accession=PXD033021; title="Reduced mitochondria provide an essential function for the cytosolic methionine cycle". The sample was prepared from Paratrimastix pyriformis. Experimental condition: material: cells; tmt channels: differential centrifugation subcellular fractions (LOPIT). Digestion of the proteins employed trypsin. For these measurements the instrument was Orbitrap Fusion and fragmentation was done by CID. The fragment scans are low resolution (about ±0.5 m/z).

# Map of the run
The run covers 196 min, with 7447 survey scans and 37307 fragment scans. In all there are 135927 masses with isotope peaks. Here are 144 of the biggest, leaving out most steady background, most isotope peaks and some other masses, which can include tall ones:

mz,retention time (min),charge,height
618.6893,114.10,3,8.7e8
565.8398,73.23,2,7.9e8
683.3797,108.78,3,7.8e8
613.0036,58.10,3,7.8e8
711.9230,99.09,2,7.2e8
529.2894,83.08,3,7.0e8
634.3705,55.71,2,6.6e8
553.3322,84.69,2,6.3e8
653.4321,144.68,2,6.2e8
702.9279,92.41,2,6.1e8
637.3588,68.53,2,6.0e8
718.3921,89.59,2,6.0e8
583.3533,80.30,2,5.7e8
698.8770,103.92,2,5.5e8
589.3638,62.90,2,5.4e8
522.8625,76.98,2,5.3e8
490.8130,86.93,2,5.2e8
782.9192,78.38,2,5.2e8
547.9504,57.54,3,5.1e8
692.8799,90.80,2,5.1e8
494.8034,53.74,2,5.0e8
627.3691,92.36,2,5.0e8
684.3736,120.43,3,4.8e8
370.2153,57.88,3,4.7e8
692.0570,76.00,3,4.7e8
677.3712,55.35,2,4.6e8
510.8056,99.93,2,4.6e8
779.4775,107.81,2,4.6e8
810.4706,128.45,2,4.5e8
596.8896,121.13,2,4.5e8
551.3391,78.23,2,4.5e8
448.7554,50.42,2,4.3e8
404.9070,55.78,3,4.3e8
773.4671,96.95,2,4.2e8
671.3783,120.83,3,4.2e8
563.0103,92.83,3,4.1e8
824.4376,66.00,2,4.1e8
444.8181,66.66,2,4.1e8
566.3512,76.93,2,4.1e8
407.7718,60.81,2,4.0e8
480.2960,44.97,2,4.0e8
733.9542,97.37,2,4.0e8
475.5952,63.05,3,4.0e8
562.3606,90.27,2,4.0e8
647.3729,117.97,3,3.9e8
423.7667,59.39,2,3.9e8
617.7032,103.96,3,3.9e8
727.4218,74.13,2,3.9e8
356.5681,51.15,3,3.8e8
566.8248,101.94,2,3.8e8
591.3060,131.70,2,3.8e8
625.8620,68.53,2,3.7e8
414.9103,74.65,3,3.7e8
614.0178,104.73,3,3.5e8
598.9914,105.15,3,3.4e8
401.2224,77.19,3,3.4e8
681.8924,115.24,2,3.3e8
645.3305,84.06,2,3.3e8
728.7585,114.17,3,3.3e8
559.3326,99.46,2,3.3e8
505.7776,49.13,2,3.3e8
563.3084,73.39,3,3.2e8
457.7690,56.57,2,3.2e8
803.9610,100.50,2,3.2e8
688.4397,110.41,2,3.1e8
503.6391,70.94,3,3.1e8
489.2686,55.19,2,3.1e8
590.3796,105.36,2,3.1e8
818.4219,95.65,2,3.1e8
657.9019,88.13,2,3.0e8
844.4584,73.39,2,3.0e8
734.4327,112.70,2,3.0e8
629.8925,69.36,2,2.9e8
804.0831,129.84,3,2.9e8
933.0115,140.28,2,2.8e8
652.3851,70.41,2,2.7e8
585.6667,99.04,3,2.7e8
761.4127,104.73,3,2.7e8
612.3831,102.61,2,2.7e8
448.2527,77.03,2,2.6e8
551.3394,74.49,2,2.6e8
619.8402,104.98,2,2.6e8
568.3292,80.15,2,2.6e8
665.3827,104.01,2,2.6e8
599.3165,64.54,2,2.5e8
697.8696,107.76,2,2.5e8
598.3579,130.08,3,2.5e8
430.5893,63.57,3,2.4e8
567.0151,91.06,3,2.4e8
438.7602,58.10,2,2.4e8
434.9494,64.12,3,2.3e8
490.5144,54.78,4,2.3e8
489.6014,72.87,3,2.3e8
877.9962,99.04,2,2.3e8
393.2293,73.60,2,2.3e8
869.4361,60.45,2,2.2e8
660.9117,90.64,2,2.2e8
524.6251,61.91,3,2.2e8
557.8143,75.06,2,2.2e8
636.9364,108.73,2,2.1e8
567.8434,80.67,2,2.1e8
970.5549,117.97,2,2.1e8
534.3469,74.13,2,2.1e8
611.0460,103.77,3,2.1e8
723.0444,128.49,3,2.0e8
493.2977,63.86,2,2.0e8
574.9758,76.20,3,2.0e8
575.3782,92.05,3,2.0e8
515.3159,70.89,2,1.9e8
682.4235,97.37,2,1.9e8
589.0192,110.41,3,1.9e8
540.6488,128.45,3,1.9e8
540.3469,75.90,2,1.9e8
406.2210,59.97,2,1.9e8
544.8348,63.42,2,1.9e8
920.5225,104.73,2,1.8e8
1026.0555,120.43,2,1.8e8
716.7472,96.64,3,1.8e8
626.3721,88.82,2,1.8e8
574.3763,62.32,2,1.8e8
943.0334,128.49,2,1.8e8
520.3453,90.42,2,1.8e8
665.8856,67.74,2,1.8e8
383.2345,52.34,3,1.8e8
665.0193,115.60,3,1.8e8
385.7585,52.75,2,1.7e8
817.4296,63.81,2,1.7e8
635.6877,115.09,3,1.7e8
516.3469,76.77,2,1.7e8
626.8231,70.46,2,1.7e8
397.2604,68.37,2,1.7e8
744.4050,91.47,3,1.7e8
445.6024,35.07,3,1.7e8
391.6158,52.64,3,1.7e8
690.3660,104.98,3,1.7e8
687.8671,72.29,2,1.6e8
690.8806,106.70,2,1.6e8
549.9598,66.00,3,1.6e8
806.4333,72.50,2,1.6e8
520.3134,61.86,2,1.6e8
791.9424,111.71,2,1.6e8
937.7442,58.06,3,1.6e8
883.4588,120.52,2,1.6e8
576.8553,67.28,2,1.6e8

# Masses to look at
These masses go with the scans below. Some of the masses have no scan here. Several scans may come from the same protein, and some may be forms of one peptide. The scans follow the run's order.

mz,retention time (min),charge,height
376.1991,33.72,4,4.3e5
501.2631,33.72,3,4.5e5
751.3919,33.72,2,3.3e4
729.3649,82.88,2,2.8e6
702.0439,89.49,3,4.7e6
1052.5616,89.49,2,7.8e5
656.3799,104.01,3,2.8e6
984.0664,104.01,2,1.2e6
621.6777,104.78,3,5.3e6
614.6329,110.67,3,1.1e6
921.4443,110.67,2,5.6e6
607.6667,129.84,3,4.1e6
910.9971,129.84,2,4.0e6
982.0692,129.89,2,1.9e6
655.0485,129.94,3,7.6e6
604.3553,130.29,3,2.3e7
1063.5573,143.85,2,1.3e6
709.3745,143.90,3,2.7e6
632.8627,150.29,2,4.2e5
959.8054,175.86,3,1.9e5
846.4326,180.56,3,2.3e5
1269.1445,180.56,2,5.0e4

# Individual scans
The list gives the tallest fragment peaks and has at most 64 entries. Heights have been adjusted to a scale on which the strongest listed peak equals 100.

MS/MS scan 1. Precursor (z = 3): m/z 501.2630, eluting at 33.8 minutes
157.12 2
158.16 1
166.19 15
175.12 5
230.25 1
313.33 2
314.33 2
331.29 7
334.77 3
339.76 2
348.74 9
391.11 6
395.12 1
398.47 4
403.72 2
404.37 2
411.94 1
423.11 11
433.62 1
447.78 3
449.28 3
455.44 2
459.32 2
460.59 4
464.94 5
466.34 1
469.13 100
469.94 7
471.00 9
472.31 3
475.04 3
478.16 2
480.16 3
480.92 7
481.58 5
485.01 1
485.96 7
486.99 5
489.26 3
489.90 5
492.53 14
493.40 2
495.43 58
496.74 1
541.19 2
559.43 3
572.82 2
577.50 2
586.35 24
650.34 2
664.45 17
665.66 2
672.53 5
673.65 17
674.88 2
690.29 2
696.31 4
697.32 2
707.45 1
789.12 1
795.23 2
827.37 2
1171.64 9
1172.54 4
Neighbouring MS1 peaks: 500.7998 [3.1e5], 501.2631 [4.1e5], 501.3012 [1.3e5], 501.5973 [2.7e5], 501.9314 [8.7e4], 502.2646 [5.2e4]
Putative peptide: (+229.16)-ELSHVC(+57.02)TDRR - strong, 85%
What each peak is: 175.12 [y1+] | 166.19 [y2++] | 559.43 [b3+] | 696.31 [b4+] | 348.74 [b4++] | 398.47 [b5++] | 1171.64 [b8+] | 586.35 [b8++] | 664.45 [b9++] | 313.33 [y2-H2O+] | 469.13 [b6-H2O++] | 577.50 [b8-H2O++] | 495.43 [prec-H2O+++] | 697.32 [b4+ M+1] | 1172.54 [b8+ M+1]

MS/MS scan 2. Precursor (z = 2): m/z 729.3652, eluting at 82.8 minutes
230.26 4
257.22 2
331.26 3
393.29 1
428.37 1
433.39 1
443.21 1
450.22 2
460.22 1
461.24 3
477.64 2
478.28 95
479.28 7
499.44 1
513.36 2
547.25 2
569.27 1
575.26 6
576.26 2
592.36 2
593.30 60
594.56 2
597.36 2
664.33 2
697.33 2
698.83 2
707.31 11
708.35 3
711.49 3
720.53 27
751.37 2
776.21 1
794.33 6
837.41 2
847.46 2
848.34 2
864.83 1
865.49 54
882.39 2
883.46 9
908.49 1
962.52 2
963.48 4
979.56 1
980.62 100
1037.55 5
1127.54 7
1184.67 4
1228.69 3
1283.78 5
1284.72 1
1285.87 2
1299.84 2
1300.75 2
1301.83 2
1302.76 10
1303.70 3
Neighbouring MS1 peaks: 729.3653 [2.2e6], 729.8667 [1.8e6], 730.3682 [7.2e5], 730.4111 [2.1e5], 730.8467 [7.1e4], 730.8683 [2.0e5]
Putative peptide: (+229.16)-TFDNSAN(+0.98)GFVR - weak, 45%
What each peak is: 593.30 [y5+] | 664.33 [y6+] | 865.49 [y8+] | 980.62 [y9+] | 1127.54 [y10+] | 331.26 [b1+] | 707.31 [b4+] | 794.33 [b5+] | 1037.55 [b8+] | 1184.67 [b9+] | 1283.78 [b10+] | 837.41 [a6+] | 478.28 [y4+ or b2+] | 720.53 [prec-H2O++] | 708.35 [b4+ M+1] | 1284.72 [b10+ M+1]

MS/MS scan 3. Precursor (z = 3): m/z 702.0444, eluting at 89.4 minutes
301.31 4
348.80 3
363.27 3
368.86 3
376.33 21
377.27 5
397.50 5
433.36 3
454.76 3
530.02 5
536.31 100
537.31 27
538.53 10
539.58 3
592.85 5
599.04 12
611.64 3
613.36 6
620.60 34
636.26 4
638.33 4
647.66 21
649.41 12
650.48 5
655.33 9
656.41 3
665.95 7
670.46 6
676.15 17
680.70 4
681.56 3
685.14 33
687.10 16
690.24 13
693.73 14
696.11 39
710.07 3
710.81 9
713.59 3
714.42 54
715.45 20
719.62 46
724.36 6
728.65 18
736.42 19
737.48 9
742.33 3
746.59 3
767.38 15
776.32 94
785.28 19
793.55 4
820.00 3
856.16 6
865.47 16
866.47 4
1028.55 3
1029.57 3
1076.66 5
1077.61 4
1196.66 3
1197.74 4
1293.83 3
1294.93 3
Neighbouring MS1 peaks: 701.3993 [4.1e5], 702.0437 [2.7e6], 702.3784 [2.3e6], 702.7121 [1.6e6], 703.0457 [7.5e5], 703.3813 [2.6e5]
Putative peptide: (+229.16)-APTNTPPPAYESLC(+57.02)K(+229.16) - very strong, 99%
What each peak is: 376.33 [y1+] | 536.31 [y2+] | 649.41 [y3+] | 736.42 [y4+] | 368.86 [y4++] | 865.47 [y5+] | 433.36 [y5++] | 1028.55 [y6+] | 1196.66 [y8+] | 599.04 [y8++] | 1293.83 [y9+] | 647.66 [y9++] | 746.59 [y11++] | 301.31 [b1+] | 613.36 [b4+] | 714.42 [b5+] | 454.76 [b7++] | 1076.66 [b9+] | 620.60 [b10++] | 685.14 [b11++] | 728.65 [b12++] | 785.28 [b13++] | 687.10 [y10-H2O++] | 676.15 [b11-H2O++] | 719.62 [b12-H2O++] | 377.27 [y1+ M+1] | 537.31 [y2+ M+1] | 650.48 [y3+ M+1] | 715.45 [b5+ M+1] | 737.48 [y4+ M+1] | 866.47 [y5+ M+1] | 1077.61 [b9+ M+1] | 1294.93 [y9+ M+1]

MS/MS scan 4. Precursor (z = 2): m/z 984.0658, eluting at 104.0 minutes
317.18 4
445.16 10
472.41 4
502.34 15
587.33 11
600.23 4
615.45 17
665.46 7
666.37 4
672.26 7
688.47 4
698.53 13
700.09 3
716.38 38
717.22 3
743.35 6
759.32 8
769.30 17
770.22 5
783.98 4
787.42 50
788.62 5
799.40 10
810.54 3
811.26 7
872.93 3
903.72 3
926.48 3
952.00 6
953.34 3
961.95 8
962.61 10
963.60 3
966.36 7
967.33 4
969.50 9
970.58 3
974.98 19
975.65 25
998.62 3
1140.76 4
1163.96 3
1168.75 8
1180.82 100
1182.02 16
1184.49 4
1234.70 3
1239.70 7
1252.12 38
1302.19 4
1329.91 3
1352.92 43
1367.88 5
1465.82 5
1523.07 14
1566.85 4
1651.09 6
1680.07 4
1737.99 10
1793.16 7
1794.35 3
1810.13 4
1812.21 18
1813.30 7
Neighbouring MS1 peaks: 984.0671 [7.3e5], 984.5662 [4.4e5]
Putative peptide: (+229.16)-SQGLTAPNGLAQQALLR - very strong, 99%
What each peak is: 472.41 [y4+] | 799.40 [y7+] | 969.50 [y9+] | 1180.82 [y11+] | 1252.12 [y12+] | 1352.92 [y13+] | 1465.82 [y14+] | 1523.07 [y15+] | 1651.09 [y16+] | 317.18 [b1+] | 445.16 [b2+] | 502.34 [b3+] | 615.45 [b4+] | 716.38 [b5+] | 787.42 [b6+] | 998.62 [b8+] | 1168.75 [b10+] | 1239.70 [b11+] | 1367.88 [b12+] | 1566.85 [b14+] | 1680.07 [b15+] | 1793.16 [b16+] | 1234.70 [y12-NH3+] | 698.53 [b5-H2O+] | 769.30 [b6-H2O+] | 587.33 [a4+] | 688.47 [a5+] | 1140.76 [a10+] | 974.98 [prec-H2O++] | 717.22 [b5+ M+1] | 770.22 [b6-H2O+ M+1] | 1182.02 [y11+ M+1] | 1794.35 [b16+ M+1]

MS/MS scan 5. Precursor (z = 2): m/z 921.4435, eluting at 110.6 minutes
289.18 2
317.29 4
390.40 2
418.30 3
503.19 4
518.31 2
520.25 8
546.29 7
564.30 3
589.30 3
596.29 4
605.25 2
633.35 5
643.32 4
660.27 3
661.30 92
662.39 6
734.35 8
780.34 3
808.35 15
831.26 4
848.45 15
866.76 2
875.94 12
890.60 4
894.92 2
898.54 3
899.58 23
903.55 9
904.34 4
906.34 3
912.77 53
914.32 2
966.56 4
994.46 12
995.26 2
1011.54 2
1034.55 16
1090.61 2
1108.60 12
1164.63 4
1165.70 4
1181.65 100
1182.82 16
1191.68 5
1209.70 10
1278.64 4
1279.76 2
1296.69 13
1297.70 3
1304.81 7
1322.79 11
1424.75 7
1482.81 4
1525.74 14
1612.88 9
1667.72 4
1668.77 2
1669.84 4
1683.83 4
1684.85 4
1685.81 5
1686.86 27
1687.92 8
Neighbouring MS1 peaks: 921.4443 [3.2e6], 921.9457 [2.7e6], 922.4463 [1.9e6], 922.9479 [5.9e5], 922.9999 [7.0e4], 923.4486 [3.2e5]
Putative peptide: (+229.16)-STQDFWNTLC(+57.02)QGR - very strong, 99%
What each peak is: 520.25 [y4+] | 734.35 [y6+] | 848.45 [y7+] | 1034.55 [y8+] | 1181.65 [y9+] | 1296.69 [y10+] | 1424.75 [y11+] | 1525.74 [y12+] | 317.29 [b1+] | 418.30 [b2+] | 546.29 [b3+] | 661.30 [b4+] | 808.35 [b5+] | 994.46 [b6+] | 1108.60 [b7+] | 1209.70 [b8+] | 1322.79 [b9+] | 1482.81 [b10+] | 1667.72 [b12+] | 503.19 [y4-NH3+] | 1164.63 [y9-NH3+] | 1278.64 [y10-H2O+] | 643.32 [b4-H2O+] | 1090.61 [b7-H2O+] | 1191.68 [b8-H2O+] | 1304.81 [b9-H2O+] | 289.18 [a1+] | 390.40 [a2+] | 518.31 [a3+] | 780.34 [a5+] | 966.56 [a6+] | 912.77 [prec-H2O++] | 662.39 [b4+ M+1] | 1165.70 [y9-NH3+ M+1] | 1182.82 [y9+ M+1] | 1279.76 [y10-H2O+ M+1] | 1297.70 [y10+ M+1] | 1668.77 [b12+ M+1]

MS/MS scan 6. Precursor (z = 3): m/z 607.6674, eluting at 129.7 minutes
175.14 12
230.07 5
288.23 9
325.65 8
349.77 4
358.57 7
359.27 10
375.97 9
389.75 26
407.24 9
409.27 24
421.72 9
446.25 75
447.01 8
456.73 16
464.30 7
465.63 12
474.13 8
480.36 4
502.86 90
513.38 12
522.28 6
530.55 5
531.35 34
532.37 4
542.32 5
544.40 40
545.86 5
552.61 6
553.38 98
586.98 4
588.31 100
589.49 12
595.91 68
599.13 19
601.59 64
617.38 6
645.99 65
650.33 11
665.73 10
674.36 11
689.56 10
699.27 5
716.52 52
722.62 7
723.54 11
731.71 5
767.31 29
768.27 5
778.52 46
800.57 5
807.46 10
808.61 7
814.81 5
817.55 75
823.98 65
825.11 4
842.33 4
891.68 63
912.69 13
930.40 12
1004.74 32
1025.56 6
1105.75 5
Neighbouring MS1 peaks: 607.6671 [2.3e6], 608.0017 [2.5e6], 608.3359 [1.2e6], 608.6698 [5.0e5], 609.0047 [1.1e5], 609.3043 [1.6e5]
Putative peptide: (+229.16)-AYWQLLTQGGDAIR - very strong, 99%
What each peak is: 175.14 [y1+] | 288.23 [y2+] | 359.27 [y3+] | 474.13 [y4+] | 531.35 [y5+] | 588.31 [y6+] | 716.52 [y7+] | 817.55 [y8+] | 409.27 [y8++] | 930.40 [y9+] | 465.63 [y9++] | 522.28 [y10++] | 464.30 [b2+] | 650.33 [b3+] | 778.52 [b4+] | 891.68 [b5+] | 1004.74 [b6+] | 1105.75 [b7+] | 553.38 [b7++] | 617.38 [b8++] | 645.99 [b9++] | 674.36 [b10++] | 767.31 [b12++] | 823.98 [b13++] | 349.77 [y7-H2O++] | 800.57 [y8-NH3+] | 544.40 [b7-H2O++] | 665.73 [b10-H2O++] | 513.38 [y5-H2O+ or y10-H2O++] | 532.37 [y5+ M+1] | 589.49 [y6+ M+1]

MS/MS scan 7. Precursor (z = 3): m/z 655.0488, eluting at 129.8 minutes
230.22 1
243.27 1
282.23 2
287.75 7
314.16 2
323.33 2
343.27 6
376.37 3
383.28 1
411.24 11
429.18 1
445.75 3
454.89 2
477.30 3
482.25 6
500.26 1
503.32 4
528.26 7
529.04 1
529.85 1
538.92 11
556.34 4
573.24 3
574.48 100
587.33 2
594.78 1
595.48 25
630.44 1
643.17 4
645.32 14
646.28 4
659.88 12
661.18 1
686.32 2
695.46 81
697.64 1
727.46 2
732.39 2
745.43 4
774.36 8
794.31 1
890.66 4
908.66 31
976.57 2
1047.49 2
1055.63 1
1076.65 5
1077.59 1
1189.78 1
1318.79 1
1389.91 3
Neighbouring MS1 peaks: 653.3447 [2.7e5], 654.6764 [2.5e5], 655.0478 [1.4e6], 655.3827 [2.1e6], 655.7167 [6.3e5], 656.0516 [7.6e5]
Putative peptide: (+229.16)-IPFASYPALEAPTK(+229.16) - very strong, 99%
What each peak is: 376.37 [y1+] | 477.30 [y2+] | 574.48 [y3+] | 287.75 [y3++] | 645.32 [y4+] | 323.33 [y4++] | 774.36 [y5+] | 1055.63 [y8+] | 528.26 [y8++] | 343.27 [b1+] | 587.33 [b3+] | 745.43 [b5+] | 908.66 [b6+] | 503.32 [b7++] | 1076.65 [b8+] | 538.92 [b8++] | 1189.78 [b9+] | 595.48 [b9++] | 1318.79 [b10+] | 659.88 [b10++] | 1389.91 [b11+] | 695.46 [b11++] | 556.34 [y3-H2O+] | 727.46 [b5-H2O+] | 890.66 [b6-H2O+] | 646.28 [y4+ M+1] | 1077.59 [b8+ M+1]

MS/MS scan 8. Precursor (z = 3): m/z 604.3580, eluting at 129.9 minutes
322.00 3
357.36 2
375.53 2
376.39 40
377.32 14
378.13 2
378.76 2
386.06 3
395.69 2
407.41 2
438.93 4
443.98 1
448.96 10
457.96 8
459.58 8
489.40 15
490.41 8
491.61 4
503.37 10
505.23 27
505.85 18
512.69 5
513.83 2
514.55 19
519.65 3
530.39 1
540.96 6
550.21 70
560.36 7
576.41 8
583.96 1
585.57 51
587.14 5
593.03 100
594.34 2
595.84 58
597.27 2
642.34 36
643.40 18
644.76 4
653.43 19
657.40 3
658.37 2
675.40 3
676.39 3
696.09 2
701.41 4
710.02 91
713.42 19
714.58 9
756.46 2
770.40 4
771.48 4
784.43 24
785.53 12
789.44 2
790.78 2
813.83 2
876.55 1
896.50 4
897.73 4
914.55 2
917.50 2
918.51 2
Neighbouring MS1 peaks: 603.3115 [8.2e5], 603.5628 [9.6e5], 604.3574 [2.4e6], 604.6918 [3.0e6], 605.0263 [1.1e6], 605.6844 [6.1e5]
Putative peptide: (+229.16)-AQTILGTLAAPLQER - strong, 90%
What each peak is: 642.34 [y5+] | 713.42 [y6+] | 784.43 [y7+] | 756.46 [b5+] | 914.55 [b7+] | 514.55 [b8++] | 550.21 [b9++] | 585.57 [b10++] | 448.96 [b7-H2O++] | 505.23 [b8-H2O++] | 714.58 [y6+ M+1] | 785.53 [y7+ M+1]

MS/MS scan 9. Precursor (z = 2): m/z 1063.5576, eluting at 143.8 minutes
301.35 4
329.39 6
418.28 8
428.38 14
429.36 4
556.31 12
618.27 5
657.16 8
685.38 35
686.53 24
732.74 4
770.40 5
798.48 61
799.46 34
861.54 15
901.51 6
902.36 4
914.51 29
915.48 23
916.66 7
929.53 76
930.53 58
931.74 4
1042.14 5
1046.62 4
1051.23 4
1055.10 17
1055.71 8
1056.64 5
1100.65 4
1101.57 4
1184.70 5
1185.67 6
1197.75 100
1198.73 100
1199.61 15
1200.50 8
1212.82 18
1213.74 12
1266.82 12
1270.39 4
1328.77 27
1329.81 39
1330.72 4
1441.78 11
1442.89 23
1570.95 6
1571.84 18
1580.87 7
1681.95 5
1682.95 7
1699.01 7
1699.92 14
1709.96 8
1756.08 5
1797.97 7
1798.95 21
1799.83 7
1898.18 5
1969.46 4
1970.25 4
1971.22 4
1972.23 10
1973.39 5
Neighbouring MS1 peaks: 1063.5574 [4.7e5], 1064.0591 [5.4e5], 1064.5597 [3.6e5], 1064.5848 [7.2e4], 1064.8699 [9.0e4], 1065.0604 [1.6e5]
Putative peptide: (+229.16)-VVQELMPWPAQAEWGR - very strong, 99%
What each peak is: 418.28 [y3+] | 618.27 [y5+] | 914.51 [y8+] | 1100.65 [y9+] | 1197.75 [y10+] | 1328.77 [y11+] | 1441.78 [y12+] | 1570.95 [y13+] | 1699.01 [y14+] | 1797.97 [y15+] | 329.39 [b1+] | 428.38 [b2+] | 556.31 [b3+] | 685.38 [b4+] | 798.48 [b5+] | 929.53 [b6+] | 1212.82 [b8+] | 1681.95 [y14-NH3+] | 301.35 [a1+] | 770.40 [a5+] | 901.51 [a6+] | 1184.70 [a8+] | 429.36 [b2+ M+1] | 799.46 [b5+ M+1] | 1213.74 [b8+ M+1]

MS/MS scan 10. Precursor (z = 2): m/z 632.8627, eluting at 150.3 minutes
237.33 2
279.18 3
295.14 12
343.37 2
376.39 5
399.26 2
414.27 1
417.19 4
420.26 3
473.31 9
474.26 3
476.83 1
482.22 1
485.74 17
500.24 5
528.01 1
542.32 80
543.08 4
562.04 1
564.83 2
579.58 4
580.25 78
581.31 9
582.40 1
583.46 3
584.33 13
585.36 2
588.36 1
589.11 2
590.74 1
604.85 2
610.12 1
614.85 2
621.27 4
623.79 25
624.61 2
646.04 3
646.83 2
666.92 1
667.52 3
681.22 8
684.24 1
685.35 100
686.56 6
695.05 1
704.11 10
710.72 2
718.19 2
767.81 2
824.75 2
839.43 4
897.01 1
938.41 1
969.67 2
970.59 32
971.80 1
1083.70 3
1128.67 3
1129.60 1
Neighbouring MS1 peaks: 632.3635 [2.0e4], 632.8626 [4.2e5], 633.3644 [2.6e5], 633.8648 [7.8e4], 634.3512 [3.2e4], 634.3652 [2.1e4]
Putative peptide: (+229.16)-LAGLTPGMLY - very strong, 99%
What each peak is: 295.14 [y2+] | 580.25 [y5+] | 681.22 [y6+] | 584.33 [b4+] | 685.35 [b5+] | 839.43 [b7+] | 970.59 [b8+] | 1083.70 [b9+] | 667.52 [b5-H2O+] | 623.79 [prec-H2O++] | 581.31 [y5+ M+1] | 585.36 [b4+ M+1]

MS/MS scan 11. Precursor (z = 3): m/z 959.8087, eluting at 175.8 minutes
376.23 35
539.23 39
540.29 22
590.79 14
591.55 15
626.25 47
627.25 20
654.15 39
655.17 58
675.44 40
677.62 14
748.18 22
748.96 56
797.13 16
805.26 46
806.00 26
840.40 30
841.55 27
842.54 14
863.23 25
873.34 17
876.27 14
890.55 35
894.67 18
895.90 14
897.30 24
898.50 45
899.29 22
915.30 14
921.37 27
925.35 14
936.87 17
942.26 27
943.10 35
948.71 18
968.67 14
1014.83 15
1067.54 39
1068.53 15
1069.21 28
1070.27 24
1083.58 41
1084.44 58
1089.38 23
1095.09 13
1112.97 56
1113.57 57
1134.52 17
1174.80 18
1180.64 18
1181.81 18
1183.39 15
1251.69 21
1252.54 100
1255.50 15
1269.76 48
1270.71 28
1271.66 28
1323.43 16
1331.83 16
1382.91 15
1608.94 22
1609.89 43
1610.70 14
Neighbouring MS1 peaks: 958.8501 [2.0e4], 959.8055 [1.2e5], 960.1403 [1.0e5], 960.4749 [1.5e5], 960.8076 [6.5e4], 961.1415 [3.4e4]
Putative peptide: (+229.16)-MNTVMGGFLADEIWDQWDYK(+229.16) - very strong, 99%
What each peak is: 376.23 [y1+] | 539.23 [y2+] | 654.15 [y3+] | 840.40 [y4+] | 968.67 [y5+] | 1083.58 [y6+] | 1269.76 [y7+] | 1382.91 [y8+] | 675.44 [b4+] | 863.23 [b6+] | 1067.54 [b8+] | 1180.64 [b9+] | 626.25 [b10++] | 1608.94 [b13+] | 805.26 [b13++] | 1112.97 [b17++] | 1251.69 [b10+ or b19++] | 1068.53 [b8+ M+1] | 1270.71 [y7+ M+1]

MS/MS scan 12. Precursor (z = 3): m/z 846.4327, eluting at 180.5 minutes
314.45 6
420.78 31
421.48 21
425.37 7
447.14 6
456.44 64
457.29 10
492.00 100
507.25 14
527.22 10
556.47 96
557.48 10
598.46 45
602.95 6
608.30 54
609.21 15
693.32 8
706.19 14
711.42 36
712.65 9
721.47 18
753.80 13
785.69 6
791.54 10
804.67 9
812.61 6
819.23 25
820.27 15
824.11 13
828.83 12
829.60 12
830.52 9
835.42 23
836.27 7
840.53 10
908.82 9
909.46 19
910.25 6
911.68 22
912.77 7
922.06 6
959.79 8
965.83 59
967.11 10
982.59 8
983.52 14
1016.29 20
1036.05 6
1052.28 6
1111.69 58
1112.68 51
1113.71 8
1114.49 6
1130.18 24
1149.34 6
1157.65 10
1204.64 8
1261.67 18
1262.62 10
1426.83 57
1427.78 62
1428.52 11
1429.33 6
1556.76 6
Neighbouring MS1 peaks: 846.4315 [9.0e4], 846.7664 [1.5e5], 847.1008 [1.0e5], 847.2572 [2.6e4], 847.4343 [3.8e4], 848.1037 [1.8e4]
Putative peptide: (+229.16)-SPLALEAAEPGDC(+57.02)YLITGGLGGF - very strong, 99%
What each peak is: 507.25 [y6+] | 608.30 [y7+] | 721.47 [y8+] | 1157.65 [y11+] | 1426.83 [y14+] | 527.22 [b3+] | 598.46 [b4+] | 711.42 [b5+] | 840.53 [b6+] | 420.78 [b6++] | 911.68 [b7+] | 456.44 [b7++] | 982.59 [b8+] | 492.00 [b8++] | 1111.69 [b9+] | 556.47 [b9++] | 965.83 [b16++] | 1016.29 [b17++] | 1149.34 [b21-H2O++] | 812.61 [a6+] | 609.21 [y7+ M+1] | 912.77 [b7+ M+1] | 1112.68 [b9+ M+1] | 1427.78 [y14+ M+1]

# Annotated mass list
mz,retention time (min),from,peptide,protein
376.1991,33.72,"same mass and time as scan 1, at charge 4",(+229.16)-ELSHVC(+57.02)TDRR,6-deoxyerythronolide-B synthase EryA1 (A0ABQ8UUU9)
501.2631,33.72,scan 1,(+229.16)-ELSHVC(+57.02)TDRR,6-deoxyerythronolide-B synthase EryA1 (A0ABQ8UUU9)
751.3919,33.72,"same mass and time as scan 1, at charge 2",(+229.16)-ELSHVC(+57.02)TDRR,6-deoxyerythronolide-B synthase EryA1 (A0ABQ8UUU9)
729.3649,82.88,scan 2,(+229.16)-TFDNSAN(+0.98)GFVR (only a guess),"6-deoxyerythronolide-B synthase EryA1 (A0ABQ8UUU9), if the peptide is right"
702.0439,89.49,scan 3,(+229.16)-APTNTPPPAYESLC(+57.02)K(+229.16),6-deoxyerythronolide-B synthase EryA1 (A0ABQ8UUU9)
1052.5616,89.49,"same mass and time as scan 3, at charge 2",(+229.16)-APTNTPPPAYESLC(+57.02)K(+229.16),6-deoxyerythronolide-B synthase EryA1 (A0ABQ8UUU9)
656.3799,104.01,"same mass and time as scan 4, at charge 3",(+229.16)-SQGLTAPNGLAQQALLR,6-deoxyerythronolide-B synthase EryA1 (A0ABQ8UUU9)
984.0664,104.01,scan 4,(+229.16)-SQGLTAPNGLAQQALLR,6-deoxyerythronolide-B synthase EryA1 (A0ABQ8UUU9)
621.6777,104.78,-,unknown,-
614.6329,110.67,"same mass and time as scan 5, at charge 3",(+229.16)-STQDFWNTLC(+57.02)QGR,6-deoxyerythronolide-B synthase EryA1 (A0ABQ8UUU9)
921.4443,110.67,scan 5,(+229.16)-STQDFWNTLC(+57.02)QGR,6-deoxyerythronolide-B synthase EryA1 (A0ABQ8UUU9)
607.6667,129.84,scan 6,(+229.16)-AYWQLLTQGGDAIR,6-deoxyerythronolide-B synthase EryA1 (A0ABQ8UUU9)
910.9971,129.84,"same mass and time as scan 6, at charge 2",(+229.16)-AYWQLLTQGGDAIR,6-deoxyerythronolide-B synthase EryA1 (A0ABQ8UUU9)
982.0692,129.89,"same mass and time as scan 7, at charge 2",(+229.16)-IPFASYPALEAPTK(+229.16),6-deoxyerythronolide-B synthase EryA1 (A0ABQ8UUU9)
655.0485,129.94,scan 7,(+229.16)-IPFASYPALEAPTK(+229.16),6-deoxyerythronolide-B synthase EryA1 (A0ABQ8UUU9)
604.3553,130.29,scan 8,(+229.16)-AQTILGTLAAPLQER,6-deoxyerythronolide-B synthase EryA1 (A0ABQ8UUU9)
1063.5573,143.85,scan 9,(+229.16)-VVQELMPWPAQAEWGR,6-deoxyerythronolide-B synthase EryA1 (A0ABQ8UUU9)
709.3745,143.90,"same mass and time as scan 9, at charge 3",(+229.16)-VVQELMPWPAQAEWGR,6-deoxyerythronolide-B synthase EryA1 (A0ABQ8UUU9)
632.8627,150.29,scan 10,(+229.16)-LAGLTPGMLY,6-deoxyerythronolide-B synthase EryA1 (A0ABQ8UUU9)
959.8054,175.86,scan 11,(+229.16)-MNTVMGGFLADEIWDQWDYK(+229.16),6-deoxyerythronolide-B synthase EryA1 (A0ABQ8UUU9)
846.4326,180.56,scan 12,(+229.16)-SPLALEAAEPGDC(+57.02)YLITGGLGGF,6-deoxyerythronolide-B synthase EryA1 (A0ABQ8UUU9)
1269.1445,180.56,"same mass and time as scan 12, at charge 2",(+229.16)-SPLALEAAEPGDC(+57.02)YLITGGLGGF,6-deoxyerythronolide-B synthase EryA1 (A0ABQ8UUU9)

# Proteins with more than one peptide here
- Scans 1, 3, 4, 5, 6, 7, 8, 9, 10, 11 and 12: 11 peptides of 6-deoxyerythronolide-B synthase EryA1 (PAPYR_2110, A0ABQ8UUU9). These scans cover residues 757-770, 793-812, 1224-1239, 1325-1334, 1530-1544, 1737-1746, 2043-2065, 2088-2102, 2445-2457, 2699-2715 and 2809-2822 of its 6229 residues. Scan 2 may belong here too.